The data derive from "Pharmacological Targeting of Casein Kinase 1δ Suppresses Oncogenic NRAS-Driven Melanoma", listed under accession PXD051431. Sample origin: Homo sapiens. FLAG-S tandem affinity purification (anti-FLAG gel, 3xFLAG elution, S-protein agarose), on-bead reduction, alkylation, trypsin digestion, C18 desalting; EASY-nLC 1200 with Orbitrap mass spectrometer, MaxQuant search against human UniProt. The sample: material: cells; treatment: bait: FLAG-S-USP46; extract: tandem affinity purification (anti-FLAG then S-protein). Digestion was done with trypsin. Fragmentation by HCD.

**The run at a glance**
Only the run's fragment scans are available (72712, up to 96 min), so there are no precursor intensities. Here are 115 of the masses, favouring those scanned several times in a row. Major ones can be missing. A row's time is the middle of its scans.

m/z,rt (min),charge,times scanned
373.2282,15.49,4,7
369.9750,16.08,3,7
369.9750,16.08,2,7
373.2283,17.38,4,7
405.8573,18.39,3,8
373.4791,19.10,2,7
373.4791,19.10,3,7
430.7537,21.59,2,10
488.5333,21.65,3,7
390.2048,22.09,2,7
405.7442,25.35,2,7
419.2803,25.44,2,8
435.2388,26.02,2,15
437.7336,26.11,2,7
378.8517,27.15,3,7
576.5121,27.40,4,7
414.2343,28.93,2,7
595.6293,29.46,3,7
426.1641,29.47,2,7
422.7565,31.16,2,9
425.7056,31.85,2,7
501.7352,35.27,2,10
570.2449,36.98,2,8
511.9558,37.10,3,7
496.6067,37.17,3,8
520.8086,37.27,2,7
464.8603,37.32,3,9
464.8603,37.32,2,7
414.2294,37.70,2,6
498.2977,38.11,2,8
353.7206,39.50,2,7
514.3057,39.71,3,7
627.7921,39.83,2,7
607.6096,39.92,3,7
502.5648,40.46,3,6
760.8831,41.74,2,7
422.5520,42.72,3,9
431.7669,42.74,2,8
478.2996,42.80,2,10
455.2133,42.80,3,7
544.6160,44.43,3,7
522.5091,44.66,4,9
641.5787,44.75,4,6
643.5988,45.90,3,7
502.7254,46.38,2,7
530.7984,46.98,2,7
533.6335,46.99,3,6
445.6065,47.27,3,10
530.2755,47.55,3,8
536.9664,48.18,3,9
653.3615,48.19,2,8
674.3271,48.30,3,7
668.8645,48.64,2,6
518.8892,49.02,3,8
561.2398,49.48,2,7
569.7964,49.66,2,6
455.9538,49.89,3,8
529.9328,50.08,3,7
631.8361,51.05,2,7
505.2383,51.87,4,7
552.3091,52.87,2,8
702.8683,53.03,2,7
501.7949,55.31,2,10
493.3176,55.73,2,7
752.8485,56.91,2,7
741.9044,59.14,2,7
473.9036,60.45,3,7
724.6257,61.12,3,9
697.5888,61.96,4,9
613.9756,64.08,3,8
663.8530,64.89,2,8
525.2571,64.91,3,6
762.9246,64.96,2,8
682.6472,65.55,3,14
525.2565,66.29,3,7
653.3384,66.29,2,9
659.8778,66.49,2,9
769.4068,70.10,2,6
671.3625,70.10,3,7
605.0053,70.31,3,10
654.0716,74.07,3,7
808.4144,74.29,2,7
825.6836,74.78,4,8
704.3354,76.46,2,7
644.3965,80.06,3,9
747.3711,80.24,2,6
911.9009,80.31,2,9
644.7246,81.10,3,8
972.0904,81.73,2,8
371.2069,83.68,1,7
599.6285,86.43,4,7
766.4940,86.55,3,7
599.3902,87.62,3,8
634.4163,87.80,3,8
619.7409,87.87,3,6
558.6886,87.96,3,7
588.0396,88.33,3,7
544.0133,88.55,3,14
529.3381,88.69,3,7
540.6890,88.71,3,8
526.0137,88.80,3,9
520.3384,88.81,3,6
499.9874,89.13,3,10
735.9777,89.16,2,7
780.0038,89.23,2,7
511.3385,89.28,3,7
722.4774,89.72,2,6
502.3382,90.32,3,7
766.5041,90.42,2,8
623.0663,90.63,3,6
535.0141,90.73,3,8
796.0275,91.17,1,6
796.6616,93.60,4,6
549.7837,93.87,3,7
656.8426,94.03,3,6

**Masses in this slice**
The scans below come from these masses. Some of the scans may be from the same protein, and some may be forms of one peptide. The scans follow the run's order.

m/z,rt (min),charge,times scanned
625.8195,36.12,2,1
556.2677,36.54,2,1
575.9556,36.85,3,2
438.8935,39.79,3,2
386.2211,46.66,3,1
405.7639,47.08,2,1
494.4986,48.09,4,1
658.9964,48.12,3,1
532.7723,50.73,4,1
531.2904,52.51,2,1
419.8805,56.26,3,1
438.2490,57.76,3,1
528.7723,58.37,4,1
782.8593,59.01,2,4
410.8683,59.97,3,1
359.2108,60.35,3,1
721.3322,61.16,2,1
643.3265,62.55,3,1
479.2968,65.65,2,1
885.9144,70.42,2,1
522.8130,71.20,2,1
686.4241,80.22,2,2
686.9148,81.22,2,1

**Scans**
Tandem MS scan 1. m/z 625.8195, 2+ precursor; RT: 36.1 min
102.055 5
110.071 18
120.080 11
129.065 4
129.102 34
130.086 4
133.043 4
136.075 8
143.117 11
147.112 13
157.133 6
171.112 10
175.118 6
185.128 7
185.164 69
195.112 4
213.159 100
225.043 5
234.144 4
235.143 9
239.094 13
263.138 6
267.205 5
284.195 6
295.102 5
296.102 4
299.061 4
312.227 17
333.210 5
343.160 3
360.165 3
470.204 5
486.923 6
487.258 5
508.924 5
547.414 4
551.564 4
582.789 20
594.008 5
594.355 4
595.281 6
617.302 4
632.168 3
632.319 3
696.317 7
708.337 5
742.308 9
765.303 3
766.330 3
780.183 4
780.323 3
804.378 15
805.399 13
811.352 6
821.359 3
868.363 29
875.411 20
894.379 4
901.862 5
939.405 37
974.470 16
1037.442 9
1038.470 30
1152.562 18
Possible sequences:
* VLVAGDTM[Oxidation]DSVK	secure, 99%
From: AP-2 complex subunit alpha-2 (AP2A2, O94973)
Peak assignments:
b2	213.159
a2	185.164
y9	939.405
y1-H2O	129.102
y10	1038.470
y8	868.363
y9-CH4SO	875.411
b3	312.227
y10-CH4SO	974.470
y1	147.112
int VA-CO	143.117
int VA	171.112
y6	696.317
int LVA	284.195
y5	595.281
y7	811.352
y9^2	470.204
y3	333.210
precursor-NH3^2	617.302
int AG	129.065
y1-NH3	130.086
int VAGD	343.160
y6-CH4SO	632.319

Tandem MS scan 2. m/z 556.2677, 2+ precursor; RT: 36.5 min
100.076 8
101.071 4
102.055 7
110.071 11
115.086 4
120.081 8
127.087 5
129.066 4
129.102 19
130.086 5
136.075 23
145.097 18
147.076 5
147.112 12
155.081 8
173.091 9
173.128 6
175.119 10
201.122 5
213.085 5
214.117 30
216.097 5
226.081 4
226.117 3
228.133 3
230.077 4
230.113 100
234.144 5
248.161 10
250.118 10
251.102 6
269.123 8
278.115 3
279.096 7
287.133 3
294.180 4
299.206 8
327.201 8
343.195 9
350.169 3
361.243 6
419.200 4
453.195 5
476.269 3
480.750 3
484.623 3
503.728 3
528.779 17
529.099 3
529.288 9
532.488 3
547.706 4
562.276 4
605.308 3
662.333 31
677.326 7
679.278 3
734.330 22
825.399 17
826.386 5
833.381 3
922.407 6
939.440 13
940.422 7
Possible sequences:
* ATNYGEDLTK	secure, 99%
From: Reticulocalbin-1 (RCN1, Q15293)
Peak assignments:
y6	662.333
immonium Y	136.075
y1-H2O	129.102
a2	145.097
y7	825.399
y8	939.440
y1	147.112
y2	248.161
b2	173.091
b2-H2O	155.081
b3-H2O	269.123
immonium E	102.055
y8-NH3	922.407
y3	361.243
y1-NH3	130.086
b3	287.133
y5	605.308
y4	476.269

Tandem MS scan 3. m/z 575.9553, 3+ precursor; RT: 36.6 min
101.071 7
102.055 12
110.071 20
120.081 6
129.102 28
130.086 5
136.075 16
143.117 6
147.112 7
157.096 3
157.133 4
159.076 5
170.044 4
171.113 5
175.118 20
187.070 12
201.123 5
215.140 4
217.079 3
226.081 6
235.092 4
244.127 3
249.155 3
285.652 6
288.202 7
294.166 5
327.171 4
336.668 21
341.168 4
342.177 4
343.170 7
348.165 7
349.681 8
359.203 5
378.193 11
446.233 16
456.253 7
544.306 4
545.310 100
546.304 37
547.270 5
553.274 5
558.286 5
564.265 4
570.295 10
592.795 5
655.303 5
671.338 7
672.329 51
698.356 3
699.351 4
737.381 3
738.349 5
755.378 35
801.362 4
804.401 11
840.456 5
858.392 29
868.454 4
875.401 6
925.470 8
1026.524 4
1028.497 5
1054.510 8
Possible sequences:
* RADLNQGIGEPQ[Deamidated]SPSR	secure, 98%
From: EF-hand domain-containing protein D2 (EFHD2, Q96C19)
Peak assignments:
y6	672.329
b7	755.378
y8	858.392
y6^2	336.668
y1	175.118
y4	446.233
immonium E	102.055
int AD	187.070
b7^2	378.193
b5	570.295
b9	925.470
b6^2	349.681
b10	1054.510
b4	456.253
b3	343.170
immonium Q	101.071
b5^2	285.652
int GI-CO	143.117
int AD-CO	159.076
b5-NH3	553.274
y10	1028.497
y3	359.203
int GI	171.113
y6-NH3	655.303
b7-NH3	738.349
y7	801.362
y3-NH3	342.177
b8	868.454
b6-NH3^2	341.168
a10	1026.524
b6	698.356
int Q[Deamidated]S	217.079

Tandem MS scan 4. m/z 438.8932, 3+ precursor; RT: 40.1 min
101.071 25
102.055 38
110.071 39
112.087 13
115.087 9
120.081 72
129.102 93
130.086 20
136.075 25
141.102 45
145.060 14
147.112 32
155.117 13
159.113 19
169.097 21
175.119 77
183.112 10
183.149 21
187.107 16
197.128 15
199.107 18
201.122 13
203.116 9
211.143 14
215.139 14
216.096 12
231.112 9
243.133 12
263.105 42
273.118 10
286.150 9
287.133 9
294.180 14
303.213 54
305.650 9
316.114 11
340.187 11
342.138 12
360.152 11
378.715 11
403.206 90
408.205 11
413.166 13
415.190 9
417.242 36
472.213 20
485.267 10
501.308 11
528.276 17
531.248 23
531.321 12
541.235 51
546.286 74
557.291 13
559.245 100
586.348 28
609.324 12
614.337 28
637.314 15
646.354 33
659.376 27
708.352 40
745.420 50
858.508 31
Possible sequences:
* REEGSPLELER	secure, 99%
From: Amino acid transporter heavy chain SLC3A2 (SLC3A2, P08195)
Peak assignments:
b5	559.245
y1	175.119
y4	546.286
b5-H2O	541.235
immonium E	102.055
y3	417.242
y5	659.376
a5	531.248
b4	472.213
y4-H2O	528.276
immonium R-NH3	112.087
int EEG	316.114
y6^2	378.715
int PLE	340.187
b3	415.190
b2	286.150
y2-NH3	287.133

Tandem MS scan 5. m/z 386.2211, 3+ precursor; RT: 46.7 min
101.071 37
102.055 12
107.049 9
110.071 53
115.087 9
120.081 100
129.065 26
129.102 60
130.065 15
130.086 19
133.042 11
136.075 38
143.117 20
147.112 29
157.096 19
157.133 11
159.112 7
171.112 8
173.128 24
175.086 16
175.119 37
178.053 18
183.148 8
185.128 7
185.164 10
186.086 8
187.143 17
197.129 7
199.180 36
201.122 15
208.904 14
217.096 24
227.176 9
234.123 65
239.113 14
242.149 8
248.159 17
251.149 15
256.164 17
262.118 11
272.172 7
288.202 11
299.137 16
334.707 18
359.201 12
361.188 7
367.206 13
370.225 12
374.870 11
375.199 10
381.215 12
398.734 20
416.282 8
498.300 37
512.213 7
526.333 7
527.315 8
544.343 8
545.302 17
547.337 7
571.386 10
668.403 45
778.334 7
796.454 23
Possible sequences:
* NFVGAGIIHTK	secure, 99%
From: AP-2 complex subunit alpha-2 (AP2A2, O94973)
Peak assignments:
immonium F	120.081
a2	234.123
y1-H2O	129.102
immonium H	110.071
y6	668.403
y4	498.300
y1	147.112
y8	796.454
y8^2	398.734
y1-NH3	130.086
y6^2	334.707
y2	248.159
y3-H2O	367.206
y7^2	370.225
b2	262.118
int FVGA	375.199
int GAG	186.086
int AGI	242.149
b3	361.188

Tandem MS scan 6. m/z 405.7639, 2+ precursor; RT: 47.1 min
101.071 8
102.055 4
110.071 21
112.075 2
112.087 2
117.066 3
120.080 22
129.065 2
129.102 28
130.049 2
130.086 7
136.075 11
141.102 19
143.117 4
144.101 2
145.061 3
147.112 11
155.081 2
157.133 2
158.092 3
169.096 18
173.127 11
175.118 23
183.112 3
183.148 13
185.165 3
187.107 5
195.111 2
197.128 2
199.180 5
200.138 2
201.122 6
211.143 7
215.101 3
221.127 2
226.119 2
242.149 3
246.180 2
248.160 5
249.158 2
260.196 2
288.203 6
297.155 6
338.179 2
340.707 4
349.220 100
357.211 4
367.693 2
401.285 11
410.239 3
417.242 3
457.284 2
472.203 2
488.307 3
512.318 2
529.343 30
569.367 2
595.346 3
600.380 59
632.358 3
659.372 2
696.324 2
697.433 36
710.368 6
Possible sequences:
* LPAQLLR	secure, 99%
From: Amino acid transporter heavy chain SLC3A2 (SLC3A2, P08195)
Peak assignments:
y6^2	349.220
y5	600.380
y6	697.433
y4	529.343
y1	175.118
int PA-CO	141.102
int PA	169.096
a2	183.148
y3	401.285
immonium Q	101.071
b2	211.143
int PAQ	297.155
y2	288.203
y6-NH3^2	340.707
y1-NH3	158.092
b4	410.239
int QL	242.149
y4-NH3	512.318
immonium R-NH3	112.087

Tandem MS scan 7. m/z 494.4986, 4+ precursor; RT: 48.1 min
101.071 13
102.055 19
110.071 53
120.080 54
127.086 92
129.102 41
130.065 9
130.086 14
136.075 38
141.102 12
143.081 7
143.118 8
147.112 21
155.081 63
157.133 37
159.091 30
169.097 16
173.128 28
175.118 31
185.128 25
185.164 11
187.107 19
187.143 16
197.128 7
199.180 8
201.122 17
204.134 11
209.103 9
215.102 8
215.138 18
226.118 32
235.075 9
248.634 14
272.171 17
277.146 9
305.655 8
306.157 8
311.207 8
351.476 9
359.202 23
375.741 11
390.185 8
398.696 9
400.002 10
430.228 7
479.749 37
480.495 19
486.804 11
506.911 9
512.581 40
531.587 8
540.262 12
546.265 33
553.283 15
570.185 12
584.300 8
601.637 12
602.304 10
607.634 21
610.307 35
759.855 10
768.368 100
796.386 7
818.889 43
Possible sequences:
* GPALTPIRDEEWGGHSPR	secure, 99%
From: Lipolysis-stimulated lipoprotein receptor (LSR, Q86X29)
Peak assignments:
y13^2	768.368
a2	127.086
b2	155.081
immonium H	110.071
y14^2	818.889
y13^3	512.581
int AL-CO	157.133
y6	610.307
y14^3	546.265
b3	226.118
y1	175.118
immonium W	159.091
int AL	185.128
y3	359.202
y16^3	607.634
immonium E	102.055
int LT	215.138
y2	272.171
int PA	169.097
int LT-CO	187.143
y5	553.283
y4^2	248.634
int PA-CO	141.102
y13-NH3^2	759.855
y7^2	398.696
y5^2	277.146
y7-NH3^2	390.185
y6^2	305.655
y7	796.386
int LT-H2O	197.128

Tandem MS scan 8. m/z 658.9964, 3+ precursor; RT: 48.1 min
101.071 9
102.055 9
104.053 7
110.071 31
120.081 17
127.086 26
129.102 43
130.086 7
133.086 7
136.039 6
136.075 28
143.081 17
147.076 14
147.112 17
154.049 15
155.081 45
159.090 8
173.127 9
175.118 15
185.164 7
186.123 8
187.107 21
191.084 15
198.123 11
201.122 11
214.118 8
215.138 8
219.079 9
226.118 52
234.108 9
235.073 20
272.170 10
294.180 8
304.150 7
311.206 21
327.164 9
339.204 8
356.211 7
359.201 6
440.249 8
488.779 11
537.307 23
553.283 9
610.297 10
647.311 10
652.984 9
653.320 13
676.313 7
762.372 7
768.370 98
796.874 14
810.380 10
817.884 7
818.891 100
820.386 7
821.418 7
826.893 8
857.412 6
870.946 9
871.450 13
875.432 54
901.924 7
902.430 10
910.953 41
Same neutral mass as scan 7, at another charge and at about the same time. The peaks in common include scan 7's b3, y1, y2, y3, y5, y6, y13^2 and y14^2.
Possible sequences:
* GPALTPIRDEEWGGHSPR	secure, 99%
From: Lipolysis-stimulated lipoprotein receptor (LSR, Q86X29)
Peak assignments:
y14^2	818.891
y13^2	768.370
y15^2	875.432
b3	226.118
b2	155.081
y16^2	910.953
immonium H	110.071
a2	127.086
b6	537.307
a4	311.206
y1	175.118
precursor-NH3^3	653.320
a3	198.123
y2	272.170
y6	610.297
y14-NH3^2	810.380
y16-NH3^2	902.430
precursor-H2O^3	652.984
immonium E	102.055
y5	553.283
b5	440.249
immonium W	159.090
b4	339.204
int LT	215.138
y3	359.201

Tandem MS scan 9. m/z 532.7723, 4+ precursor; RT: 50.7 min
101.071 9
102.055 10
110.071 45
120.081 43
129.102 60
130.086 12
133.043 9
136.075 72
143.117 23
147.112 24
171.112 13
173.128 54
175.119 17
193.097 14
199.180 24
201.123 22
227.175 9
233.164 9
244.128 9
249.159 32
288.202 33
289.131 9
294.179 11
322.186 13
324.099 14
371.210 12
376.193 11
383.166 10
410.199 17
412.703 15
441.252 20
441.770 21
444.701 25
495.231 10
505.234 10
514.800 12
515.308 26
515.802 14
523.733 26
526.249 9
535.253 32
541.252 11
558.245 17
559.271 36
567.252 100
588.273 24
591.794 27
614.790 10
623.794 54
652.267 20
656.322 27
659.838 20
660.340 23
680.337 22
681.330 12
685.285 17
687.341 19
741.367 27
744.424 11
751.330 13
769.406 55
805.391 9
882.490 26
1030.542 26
Possible sequences:
* SLDKDPLLLSGTHVM[Oxidation]EGSGR	secure, 99%
From: Plasma membrane calcium-transporting ATPase 1 (ATP2B1, P20020)
Peak assignments:
y11^2	567.252
b7	769.406
y12^2	623.794
a2	173.128
immonium H	110.071
b5	559.271
y11-CH4SO^2	535.253
b6	656.322
y12-CH4SO^2	591.794
b8	882.490
y10^2	523.733
y8^2	444.701
y6-CH4SO	588.273
int LL-CO	199.180
y13^2	680.337
b2	201.123
y6	652.267
y7-CH4SO	687.341
y11-H2O^2	558.245
y1	175.119
y8-CH4SO^2	412.703
y4	376.193
y5	505.234
y12-H2O^2	614.790
int SGTH	383.166
immonium E	102.055
int DK	244.128
int LL	227.175

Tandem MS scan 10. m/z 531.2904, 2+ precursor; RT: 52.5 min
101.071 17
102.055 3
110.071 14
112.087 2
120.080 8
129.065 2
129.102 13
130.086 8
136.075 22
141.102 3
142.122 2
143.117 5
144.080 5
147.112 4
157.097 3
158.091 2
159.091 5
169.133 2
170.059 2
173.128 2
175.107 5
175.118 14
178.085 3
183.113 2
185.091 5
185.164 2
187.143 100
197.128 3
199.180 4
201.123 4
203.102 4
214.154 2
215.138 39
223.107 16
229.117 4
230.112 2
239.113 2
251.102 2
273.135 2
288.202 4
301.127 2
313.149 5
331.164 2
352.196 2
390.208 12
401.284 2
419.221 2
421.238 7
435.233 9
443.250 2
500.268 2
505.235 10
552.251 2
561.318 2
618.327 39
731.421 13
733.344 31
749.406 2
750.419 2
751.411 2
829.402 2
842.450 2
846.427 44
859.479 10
Possible sequences:
* TTQIGC[Carbamidomethyl]LLR	secure, 99%
From: AP-2 complex subunit alpha-2 (AP2A2, O94973)
Peak assignments:
immonium Q	101.071
y1	175.118
y6	731.421
y7	859.479
b2-H2O	185.091
a2	175.107
b3-H2O	313.149
b2	203.102
y2	288.202
y7-NH3	842.450
y1-NH3	158.091
y4	561.318
b3	331.164
immonium R-NH3	112.087
y3	401.284

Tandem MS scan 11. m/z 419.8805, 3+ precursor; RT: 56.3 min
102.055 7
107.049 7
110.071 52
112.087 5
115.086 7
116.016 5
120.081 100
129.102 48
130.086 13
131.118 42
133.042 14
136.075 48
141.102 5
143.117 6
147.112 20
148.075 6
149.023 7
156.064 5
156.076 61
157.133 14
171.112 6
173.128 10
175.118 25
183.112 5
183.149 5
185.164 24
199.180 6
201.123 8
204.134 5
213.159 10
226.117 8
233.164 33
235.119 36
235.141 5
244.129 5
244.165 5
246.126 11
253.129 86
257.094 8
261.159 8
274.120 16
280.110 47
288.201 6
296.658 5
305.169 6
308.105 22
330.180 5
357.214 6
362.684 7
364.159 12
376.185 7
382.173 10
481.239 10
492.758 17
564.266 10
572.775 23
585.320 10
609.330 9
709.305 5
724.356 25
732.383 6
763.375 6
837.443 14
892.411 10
Possible sequences:
* LC[Carbamidomethyl]FLDKVEPH	secure, 99%
From: Very-long-chain enoyl-CoA reductase (TECR, Q9NZ01)
Peak assignments:
immonium F	120.081
y2	253.129
y1	156.076
immonium H	110.071
int C[Carbamidomethyl]F-CO	280.110
y2-H2O	235.119
int FL-CO	233.164
y6	724.356
y9^2	572.775
int C[Carbamidomethyl]F	308.105
y8^2	492.758
b2	274.120
immonium C(cam)	133.042
y7	837.443
y3-H2O	364.159
a2	246.126
y4	481.239
y3	382.173
y9-NH3^2	564.266
y5	609.330
int FL	261.159
immonium E	102.055
y6^2	362.684
int FLD	376.185
int LDK	357.214
y5^2	305.169
y5-NH3^2	296.658
int DK	244.129

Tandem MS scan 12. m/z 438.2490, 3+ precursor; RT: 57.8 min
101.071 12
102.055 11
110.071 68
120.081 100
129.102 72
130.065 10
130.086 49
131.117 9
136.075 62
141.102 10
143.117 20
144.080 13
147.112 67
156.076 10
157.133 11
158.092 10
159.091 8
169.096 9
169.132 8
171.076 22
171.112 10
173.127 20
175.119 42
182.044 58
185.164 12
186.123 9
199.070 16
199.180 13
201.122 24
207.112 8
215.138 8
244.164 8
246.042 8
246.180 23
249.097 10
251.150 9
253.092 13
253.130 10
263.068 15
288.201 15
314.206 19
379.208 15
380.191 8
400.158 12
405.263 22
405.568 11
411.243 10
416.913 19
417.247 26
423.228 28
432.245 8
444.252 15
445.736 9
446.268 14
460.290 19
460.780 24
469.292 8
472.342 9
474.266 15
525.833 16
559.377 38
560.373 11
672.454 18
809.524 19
Possible sequences:
* DM[Oxidation]LQHISLLVK	secure, 99%
From: Carboxyl-terminal PDZ ligand of neuronal nitric oxide synthase protein (NOS1AP, O75052)
Peak assignments:
y1-H2O	129.102
immonium H	110.071
y1	147.112
y1-NH3	130.086
y5	559.377
precursor-CH4SO^3 M+1	417.247
y8-NH3^2	460.780
y2	246.180
y7^2	405.263
precursor-CH4SO^3	416.913
y8-H2O^2	460.290
y7	809.524
int ISL	314.206
y6	672.454
y9^2	525.833
b2-CH4SO	199.070
b2	263.068
int LQH	379.208
immonium Q	101.071
y4	472.342
y8^2	469.292
precursor-H2O^3	432.245

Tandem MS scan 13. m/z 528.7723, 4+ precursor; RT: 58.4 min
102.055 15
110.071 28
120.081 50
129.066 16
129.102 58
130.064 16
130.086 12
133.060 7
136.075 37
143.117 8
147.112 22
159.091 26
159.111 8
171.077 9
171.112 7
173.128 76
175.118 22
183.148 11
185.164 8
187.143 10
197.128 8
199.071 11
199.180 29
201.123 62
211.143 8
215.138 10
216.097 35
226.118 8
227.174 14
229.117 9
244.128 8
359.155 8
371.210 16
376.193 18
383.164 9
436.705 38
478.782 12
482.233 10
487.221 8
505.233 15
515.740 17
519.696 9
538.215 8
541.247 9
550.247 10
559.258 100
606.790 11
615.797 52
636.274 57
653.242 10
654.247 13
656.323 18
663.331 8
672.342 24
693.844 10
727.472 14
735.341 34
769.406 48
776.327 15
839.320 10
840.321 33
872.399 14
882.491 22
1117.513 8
Relative to scan 9, the neutral mass is about 16.00 Da lighter. Shared peaks include scan 9's b2, b6, b7, b8, y1, y4 and y5. Moved by the same mass, divided by the ion's charge: that scan's y6 to 636.274, y8^2 to 436.705, y10^2 to 515.740, y11^2 to 559.258, y12^2 to 615.797.
Possible sequences:
* SLDKDPLLLSGTHVMEGSGR	secure, 99%
From: Plasma membrane calcium-transporting ATPase 1 (ATP2B1, P20020)
Peak assignments:
y11^2	559.258
a2	173.128
b2	201.123
y6	636.274
y12^2	615.797
b7	769.406
y8^2	436.705
y7	735.341
int LL-CO	199.180
immonium H	110.071
y13^2	672.342
b8	882.491
y1	175.118
b6	656.323
y4	376.193
y10^2	515.740
y5	505.233
immonium E	102.055
y8	872.399
int LL	227.174
y12-H2O^2	606.790
int PL-CO	183.148
y11-H2O^2	550.247
int SGTH	383.164
int LD	229.117
int DK	244.128
int DKD	359.155
y13-H2O^2	663.331
int PL	211.143

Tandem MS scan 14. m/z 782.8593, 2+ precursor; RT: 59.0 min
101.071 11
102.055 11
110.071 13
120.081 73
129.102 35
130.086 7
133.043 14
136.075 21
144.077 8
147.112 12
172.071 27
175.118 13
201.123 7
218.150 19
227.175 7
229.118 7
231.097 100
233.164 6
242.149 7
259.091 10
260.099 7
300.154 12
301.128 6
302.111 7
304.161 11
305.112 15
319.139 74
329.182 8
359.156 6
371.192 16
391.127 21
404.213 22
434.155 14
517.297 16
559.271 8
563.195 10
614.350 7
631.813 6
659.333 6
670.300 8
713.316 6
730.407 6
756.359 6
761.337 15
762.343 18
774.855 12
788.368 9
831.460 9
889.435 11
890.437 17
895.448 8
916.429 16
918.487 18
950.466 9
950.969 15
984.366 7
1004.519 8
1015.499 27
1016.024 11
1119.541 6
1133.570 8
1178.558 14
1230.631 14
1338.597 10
Possible sequences:
* [Formyl]-FEEEIKAEQEER	favoured, 70%
* something unlisted	outside chance, 30%
From: EF-hand domain-containing protein D2 (EFHD2, Q96C19), if the peptide is right
Peak assignments:
immonium F	120.081
b2	305.112
y6	761.337
b3	434.155
y1	175.118
y7	889.435
immonium Q	101.071
immonium E	102.055
y2	304.161
b4	563.195

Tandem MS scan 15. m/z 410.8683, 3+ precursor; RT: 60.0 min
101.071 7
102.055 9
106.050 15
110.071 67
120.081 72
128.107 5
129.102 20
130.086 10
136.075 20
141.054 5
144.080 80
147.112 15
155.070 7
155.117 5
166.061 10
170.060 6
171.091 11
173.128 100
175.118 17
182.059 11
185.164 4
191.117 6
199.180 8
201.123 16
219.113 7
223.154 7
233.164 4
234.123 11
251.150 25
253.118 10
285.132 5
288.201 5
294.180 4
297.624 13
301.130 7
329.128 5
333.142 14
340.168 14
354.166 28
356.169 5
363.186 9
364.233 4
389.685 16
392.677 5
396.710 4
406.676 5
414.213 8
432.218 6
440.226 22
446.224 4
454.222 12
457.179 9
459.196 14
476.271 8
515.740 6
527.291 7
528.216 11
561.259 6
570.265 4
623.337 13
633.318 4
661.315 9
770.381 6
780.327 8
Possible sequences:
* SLLHGDFHAFS	probable, 95%
From: Amino acid transporter heavy chain SLC3A2 (SLC3A2, P08195)
Peak assignments:
a2	173.128
immonium F	120.081
immonium H	110.071
b2	201.123
y1	106.050
y8^2	459.196
b8^2	454.222
y2	253.118
int HGDF	457.179
y7	780.327
y9^2	515.740
b7	770.381
int FHA	356.169
int LLH	364.233

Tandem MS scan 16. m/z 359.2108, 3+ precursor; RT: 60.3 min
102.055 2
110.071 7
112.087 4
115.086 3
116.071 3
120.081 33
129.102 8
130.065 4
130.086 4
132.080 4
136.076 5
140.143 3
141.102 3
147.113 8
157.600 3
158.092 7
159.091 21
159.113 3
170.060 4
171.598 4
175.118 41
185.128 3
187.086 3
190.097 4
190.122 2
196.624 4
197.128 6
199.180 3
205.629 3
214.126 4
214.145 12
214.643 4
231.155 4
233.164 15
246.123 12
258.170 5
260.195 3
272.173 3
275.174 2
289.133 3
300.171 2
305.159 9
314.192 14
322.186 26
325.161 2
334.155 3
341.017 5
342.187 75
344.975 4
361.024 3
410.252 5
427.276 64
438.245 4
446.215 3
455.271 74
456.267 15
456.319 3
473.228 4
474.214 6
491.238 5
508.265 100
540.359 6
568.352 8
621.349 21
Possible sequences:
* RGQILWFR	secure, 99%
From: Plasma membrane calcium-transporting ATPase 1 (ATP2B1, P20020) (or a close relative)
Peak assignments:
y3	508.265
b3	342.187
b4	455.271
a4	427.276
y1	175.118
immonium F	120.081
y2	322.186
y4	621.349
immonium W	159.091
a3	314.192
y3-NH3^2	246.123
y2-NH3	305.159
b5	568.352
y1-NH3	158.092
a5	540.359
y3-NH3	491.238
immonium R-NH3	112.087
b4-NH3	438.245
b3^2	171.598
int LW-CO	272.173
int WF	334.155
int LW	300.171
b3-NH3	325.161

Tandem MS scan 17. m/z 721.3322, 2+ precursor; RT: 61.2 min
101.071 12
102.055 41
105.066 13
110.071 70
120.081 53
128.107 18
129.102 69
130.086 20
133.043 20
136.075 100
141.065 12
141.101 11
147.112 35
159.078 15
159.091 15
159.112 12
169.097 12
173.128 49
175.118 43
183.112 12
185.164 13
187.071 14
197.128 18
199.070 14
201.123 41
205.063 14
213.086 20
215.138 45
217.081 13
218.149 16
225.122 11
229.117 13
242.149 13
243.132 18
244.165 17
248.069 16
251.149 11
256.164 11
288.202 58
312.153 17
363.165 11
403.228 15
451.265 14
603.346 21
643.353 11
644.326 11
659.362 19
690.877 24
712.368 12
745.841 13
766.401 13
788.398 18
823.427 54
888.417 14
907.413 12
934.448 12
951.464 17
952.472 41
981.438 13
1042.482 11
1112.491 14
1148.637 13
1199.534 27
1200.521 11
Possible sequences:
* ELSC[Carbamidomethyl]EGYSIDLR	secure, 99%
From: Adhesion G protein-coupled receptor L2 (ADGRL2, O95490)
Peak assignments:
immonium Y	136.075
y2	288.202
y7	823.427
a2	215.138
y1	175.118
a1	102.055
y8	952.472
y10	1199.534
y5	603.346
immonium C(cam)	133.043
b2	243.132
b3-H2O	312.153
y3	403.228
y9	1112.491
y6	766.401
y8-H2O	934.448
b2-H2O	225.122

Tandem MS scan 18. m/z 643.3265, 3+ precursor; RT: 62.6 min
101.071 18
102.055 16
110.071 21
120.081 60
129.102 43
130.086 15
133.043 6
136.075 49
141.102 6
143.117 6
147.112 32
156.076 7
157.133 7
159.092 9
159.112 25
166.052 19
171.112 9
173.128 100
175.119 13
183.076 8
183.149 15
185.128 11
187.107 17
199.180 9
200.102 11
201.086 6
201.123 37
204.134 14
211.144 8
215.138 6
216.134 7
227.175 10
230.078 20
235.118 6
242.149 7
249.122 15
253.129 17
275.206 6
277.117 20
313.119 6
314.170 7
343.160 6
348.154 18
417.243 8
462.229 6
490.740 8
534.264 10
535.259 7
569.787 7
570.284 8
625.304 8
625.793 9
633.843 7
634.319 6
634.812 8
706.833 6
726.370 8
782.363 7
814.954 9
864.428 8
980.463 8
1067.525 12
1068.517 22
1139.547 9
Possible sequences:
* TVFEALQ[Deamidated]APAC[Carbamidomethyl]HENLVK	uncertain, 55%
* TVFEALQAPAC[Carbamidomethyl]HEN[Deamidated]LVK	outside chance, 20%
* something unlisted	outside chance, 25%
These differ only in where the modification sits.
From: AP-2 complex subunit alpha-2 (AP2A2, O94973), if the peptide is right
Peak assignments, taking the likeliest candidate:
a2	173.128
immonium F	120.081
y1-H2O	129.102
b2	201.123
y1	147.112
immonium H	110.071
int FEA	348.154
immonium E	102.055
y1-NH3	130.086
y9	1067.525
y9^2	534.264
y11-NH3^2	625.793
y13^2	726.370
y10^2 M+1	570.284
y11-H2O^2	625.304
y15^2	864.428
y10^2	569.787
y14-NH3^2	782.363
int EAL	314.170
y11^2	634.319
immonium C(cam)	133.043

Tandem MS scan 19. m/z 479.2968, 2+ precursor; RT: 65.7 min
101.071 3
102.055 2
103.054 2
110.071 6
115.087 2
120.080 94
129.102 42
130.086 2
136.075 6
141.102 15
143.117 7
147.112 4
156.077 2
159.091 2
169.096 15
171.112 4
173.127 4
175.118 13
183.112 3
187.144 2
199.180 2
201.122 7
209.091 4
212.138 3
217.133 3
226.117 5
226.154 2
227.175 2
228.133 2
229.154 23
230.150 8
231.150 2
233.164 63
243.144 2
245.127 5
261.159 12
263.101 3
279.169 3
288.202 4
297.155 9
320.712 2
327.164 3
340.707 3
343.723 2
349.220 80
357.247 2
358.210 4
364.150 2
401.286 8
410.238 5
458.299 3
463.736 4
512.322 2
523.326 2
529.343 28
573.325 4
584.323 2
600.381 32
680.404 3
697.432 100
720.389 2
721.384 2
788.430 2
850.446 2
Relative to scan 6, this peptide measures about 147.07 Da heavier. Recurring here: scan 6's y1, y2, y3, y4, y5, y6 and y6^2. Shifted by that mass: scan 6's b2 to 358.210 (b3 here).
Possible sequences:
* FLPAQLLR	secure, 99%
From: Amino acid transporter heavy chain SLC3A2 (SLC3A2, P08195)
Peak assignments:
y6	697.432
immonium F	120.080
y6^2	349.220
a2	233.164
y5	600.381
y4	529.343
int PA	169.096
int PA-CO	141.102
y1	175.118
b2	261.159
int PAQ	297.155
y3	401.286
int LPAQ	410.238
b3	358.210
y2	288.202
immonium Q	101.071
y6-NH3	680.404
y6-NH3^2	340.707
int LL-CO	199.180
y4-NH3	512.322
int LL	227.175

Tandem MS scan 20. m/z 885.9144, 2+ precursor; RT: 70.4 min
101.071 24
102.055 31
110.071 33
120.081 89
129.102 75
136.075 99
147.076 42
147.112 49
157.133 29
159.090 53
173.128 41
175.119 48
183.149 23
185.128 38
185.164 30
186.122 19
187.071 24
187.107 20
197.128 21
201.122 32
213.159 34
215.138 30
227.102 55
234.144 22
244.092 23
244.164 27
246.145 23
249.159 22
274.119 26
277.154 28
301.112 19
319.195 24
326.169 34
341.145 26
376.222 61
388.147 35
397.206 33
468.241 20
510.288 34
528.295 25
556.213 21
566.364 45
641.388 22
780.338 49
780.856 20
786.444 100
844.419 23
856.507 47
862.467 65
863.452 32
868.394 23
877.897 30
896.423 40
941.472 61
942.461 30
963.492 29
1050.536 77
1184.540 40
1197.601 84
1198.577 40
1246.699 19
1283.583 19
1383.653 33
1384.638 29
Possible sequences:
* GENSWFSTQ[Deamidated]VDTVATK	probable, 90%
From: Amino acid transporter heavy chain SLC3A2 (SLC3A2, P08195)
Peak assignments:
immonium F	120.081
y11	1197.601
y10	1050.536
y1-H2O	129.102
y8	862.467
immonium W	159.090
y1	147.112
b4	388.147
y12	1383.653
immonium E	102.055
y9	963.492
y3	319.195
b2	187.071
b5-H2O	556.213
b3	301.112

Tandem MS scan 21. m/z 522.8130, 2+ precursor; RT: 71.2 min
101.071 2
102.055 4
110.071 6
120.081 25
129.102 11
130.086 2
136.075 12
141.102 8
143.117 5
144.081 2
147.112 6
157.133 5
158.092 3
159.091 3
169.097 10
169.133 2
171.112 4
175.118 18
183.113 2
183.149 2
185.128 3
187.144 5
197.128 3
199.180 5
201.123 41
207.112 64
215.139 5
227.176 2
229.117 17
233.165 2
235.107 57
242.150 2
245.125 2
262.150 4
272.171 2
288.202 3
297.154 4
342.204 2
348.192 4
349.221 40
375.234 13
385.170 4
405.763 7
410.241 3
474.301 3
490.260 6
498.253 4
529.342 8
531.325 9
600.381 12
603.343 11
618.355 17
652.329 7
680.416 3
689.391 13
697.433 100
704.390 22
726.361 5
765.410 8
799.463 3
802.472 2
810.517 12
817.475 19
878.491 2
Compared with scan 19, this peptide measures about 87.03 Da heavier. The peaks in common include scan 19's y1, y2, y4, y5, y6 and y6^2. Shifted by that mass: scan 19's b2 to 348.192 (b3 here).
Possible sequences:
* SFLPAQLLR	secure, 99%
From: Amino acid transporter heavy chain SLC3A2 (SLC3A2, P08195)
Peak assignments:
y6	697.433
a2	207.112
b2	235.107
y6^2	349.221
immonium F	120.081
y1	175.118
y7	810.517
y5	600.381
int PA	169.097
y4	529.342
int PA-CO	141.102
y7^2	405.763
int LL-CO	199.180
b3	348.192
int PAQ	297.154
y1-NH3	158.092
y2	288.202
int LPAQ	410.241
immonium Q	101.071
int QL	242.150
int LL	227.176

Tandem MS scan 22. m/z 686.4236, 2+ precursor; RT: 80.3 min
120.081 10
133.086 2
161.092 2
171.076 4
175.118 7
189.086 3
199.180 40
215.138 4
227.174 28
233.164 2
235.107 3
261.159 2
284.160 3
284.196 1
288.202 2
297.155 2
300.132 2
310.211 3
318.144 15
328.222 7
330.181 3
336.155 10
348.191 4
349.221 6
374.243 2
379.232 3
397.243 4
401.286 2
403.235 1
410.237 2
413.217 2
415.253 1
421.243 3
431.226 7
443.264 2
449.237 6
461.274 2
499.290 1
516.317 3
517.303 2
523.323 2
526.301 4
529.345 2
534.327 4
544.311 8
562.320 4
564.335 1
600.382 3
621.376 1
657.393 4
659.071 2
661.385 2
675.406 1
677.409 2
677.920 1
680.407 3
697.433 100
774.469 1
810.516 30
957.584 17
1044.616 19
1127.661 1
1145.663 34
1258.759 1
Against scan 21, the neutral mass is about 327.22 Da heavier. Shared peaks include that scan's y1, y2, y4, y5, y6, y6^2 and y7. Shifted by that mass: scan 21's b2 to 562.320 (b5 here), b3 to 675.406 (b6 here).
Possible sequences:
* LLTSFLPAQLLR	secure, 99%
From: Amino acid transporter heavy chain SLC3A2 (SLC3A2, P08195)
Peak assignments:
y6	697.433
a2	199.180
y10	1145.663
y7	810.516
b2	227.174
y9	1044.616
y8	957.584
int TSF-H2O	318.144
int TSF	336.155
immonium F	120.081
b5-H2O	544.311
b3	328.222
y1	175.118
int LTSF	449.237
y6^2	349.221
b5	562.320
int LT	215.138
b4-H2O	397.243
b6-H2O	657.393
int TS-H2O	171.076
int SFL	348.191
a5	534.327
b3-H2O	310.211
int SF	235.107
int SFL-H2O	330.181
y5	600.382
int TS	189.086
y6-NH3	680.407
int PAQ	297.155
int TS-CO	161.092
int FL	261.159
y2	288.202
int LPAQ	410.237
precursor-H2O^2	677.409
y4	529.345
int FL-CO	233.164
y3	401.286
int PAQLL	523.323
b4	415.253
y10-H2O	1127.661
y10-H2O^2	564.335
b6	675.406

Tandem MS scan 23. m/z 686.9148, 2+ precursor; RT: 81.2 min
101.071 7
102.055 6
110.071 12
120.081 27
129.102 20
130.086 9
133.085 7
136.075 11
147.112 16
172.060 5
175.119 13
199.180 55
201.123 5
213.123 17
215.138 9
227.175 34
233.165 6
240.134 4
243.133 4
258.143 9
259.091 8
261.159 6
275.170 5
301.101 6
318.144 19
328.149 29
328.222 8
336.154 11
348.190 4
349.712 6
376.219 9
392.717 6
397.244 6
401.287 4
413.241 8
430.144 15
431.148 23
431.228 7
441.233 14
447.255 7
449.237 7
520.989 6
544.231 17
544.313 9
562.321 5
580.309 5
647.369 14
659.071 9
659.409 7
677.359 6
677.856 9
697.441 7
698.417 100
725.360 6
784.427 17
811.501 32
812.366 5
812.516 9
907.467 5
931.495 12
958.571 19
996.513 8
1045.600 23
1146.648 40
Compared with scan 22, this peptide measures about 0.98 Da heavier. Shared peaks include that scan's b2, b3, b5, y1 and y3. Shifted by that mass, divided by the ion's charge: scan 22's y6 to 698.417, y6^2 to 349.712, y7 to 811.501, y8 to 958.571, y9 to 1045.600.
Possible sequences:
* LLTSFLPAQ[Deamidated]LLR	probable, 95%
From: Amino acid transporter heavy chain SLC3A2 (SLC3A2, P08195)
Peak assignments:
y6	698.417
a2	199.180
y10	1146.648
b2	227.175
y7	811.501
immonium F	120.081
y9	1045.600
int TSF-H2O	318.144
y8	958.571
y1	175.119
int TSF	336.154
b5-H2O	544.313
int LT	215.138
b3	328.222
int LTSF	449.237
y6^2	349.712
int FL	261.159
b4-H2O	397.244
int FL-CO	233.165
b5	562.321
y3	401.287
int SFL	348.190
int Q[Deamidated]L	243.133

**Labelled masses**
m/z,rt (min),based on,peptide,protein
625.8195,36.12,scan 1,VLVAGDTM[Oxidation]DSVK,AP2A2
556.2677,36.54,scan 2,ATNYGEDLTK,RCN1
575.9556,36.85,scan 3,RADLNQGIGEPQ[Deamidated]SPSR,EFHD2
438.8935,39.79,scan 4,REEGSPLELER,SLC3A2
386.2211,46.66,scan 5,NFVGAGIIHTK,AP2A2
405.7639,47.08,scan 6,LPAQLLR,SLC3A2
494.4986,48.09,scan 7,GPALTPIRDEEWGGHSPR,LSR
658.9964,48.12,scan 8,GPALTPIRDEEWGGHSPR,LSR
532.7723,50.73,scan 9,SLDKDPLLLSGTHVM[Oxidation]EGSGR,ATP2B1
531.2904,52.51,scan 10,TTQIGC[Carbamidomethyl]LLR,AP2A2
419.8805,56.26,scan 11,LC[Carbamidomethyl]FLDKVEPH,TECR
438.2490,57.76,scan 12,DM[Oxidation]LQHISLLVK,NOS1AP
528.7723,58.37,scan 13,SLDKDPLLLSGTHVMEGSGR,ATP2B1
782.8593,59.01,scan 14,[Formyl]-FEEEIKAEQEER (uncertain),"EFHD2, if the peptide is right"
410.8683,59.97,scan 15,SLLHGDFHAFS,SLC3A2
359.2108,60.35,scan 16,RGQILWFR,ATP2B1 (or a close relative)
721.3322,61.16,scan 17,ELSC[Carbamidomethyl]EGYSIDLR,ADGRL2
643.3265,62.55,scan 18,TVFEALQ[Deamidated]APAC[Carbamidomethyl]HENLVK (uncertain),"AP2A2, if the peptide is right"
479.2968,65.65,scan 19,FLPAQLLR,SLC3A2
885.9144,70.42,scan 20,GENSWFSTQ[Deamidated]VDTVATK,SLC3A2
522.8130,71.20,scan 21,SFLPAQLLR,SLC3A2
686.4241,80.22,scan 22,LLTSFLPAQLLR,SLC3A2
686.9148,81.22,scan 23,LLTSFLPAQ[Deamidated]LLR,SLC3A2

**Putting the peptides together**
- Scans 1, 5 and 10: 3 peptides of AP-2 complex subunit alpha-2 (AP2A2, O94973). These scans cover residues 154-165 and 887-906 of its 939 residues. Scan 18 may belong here too.
- Scans 4, 6, 15, 19, 20, 21, 22 and 23: 7 peptides of Amino acid transporter heavy chain SLC3A2 (SLC3A2, P08195). These scans cover residues 314-329, 440-451, 535-545 and 603-613 of its 630 residues.
- Scans 9, 13 and 16: 2 peptides of Plasma membrane calcium-transporting ATPase 1 (ATP2B1, P20020). These scans cover residues 253-272 and 1102-1109 of its 1220 residues. 1 of the peptides could also come from a close relative.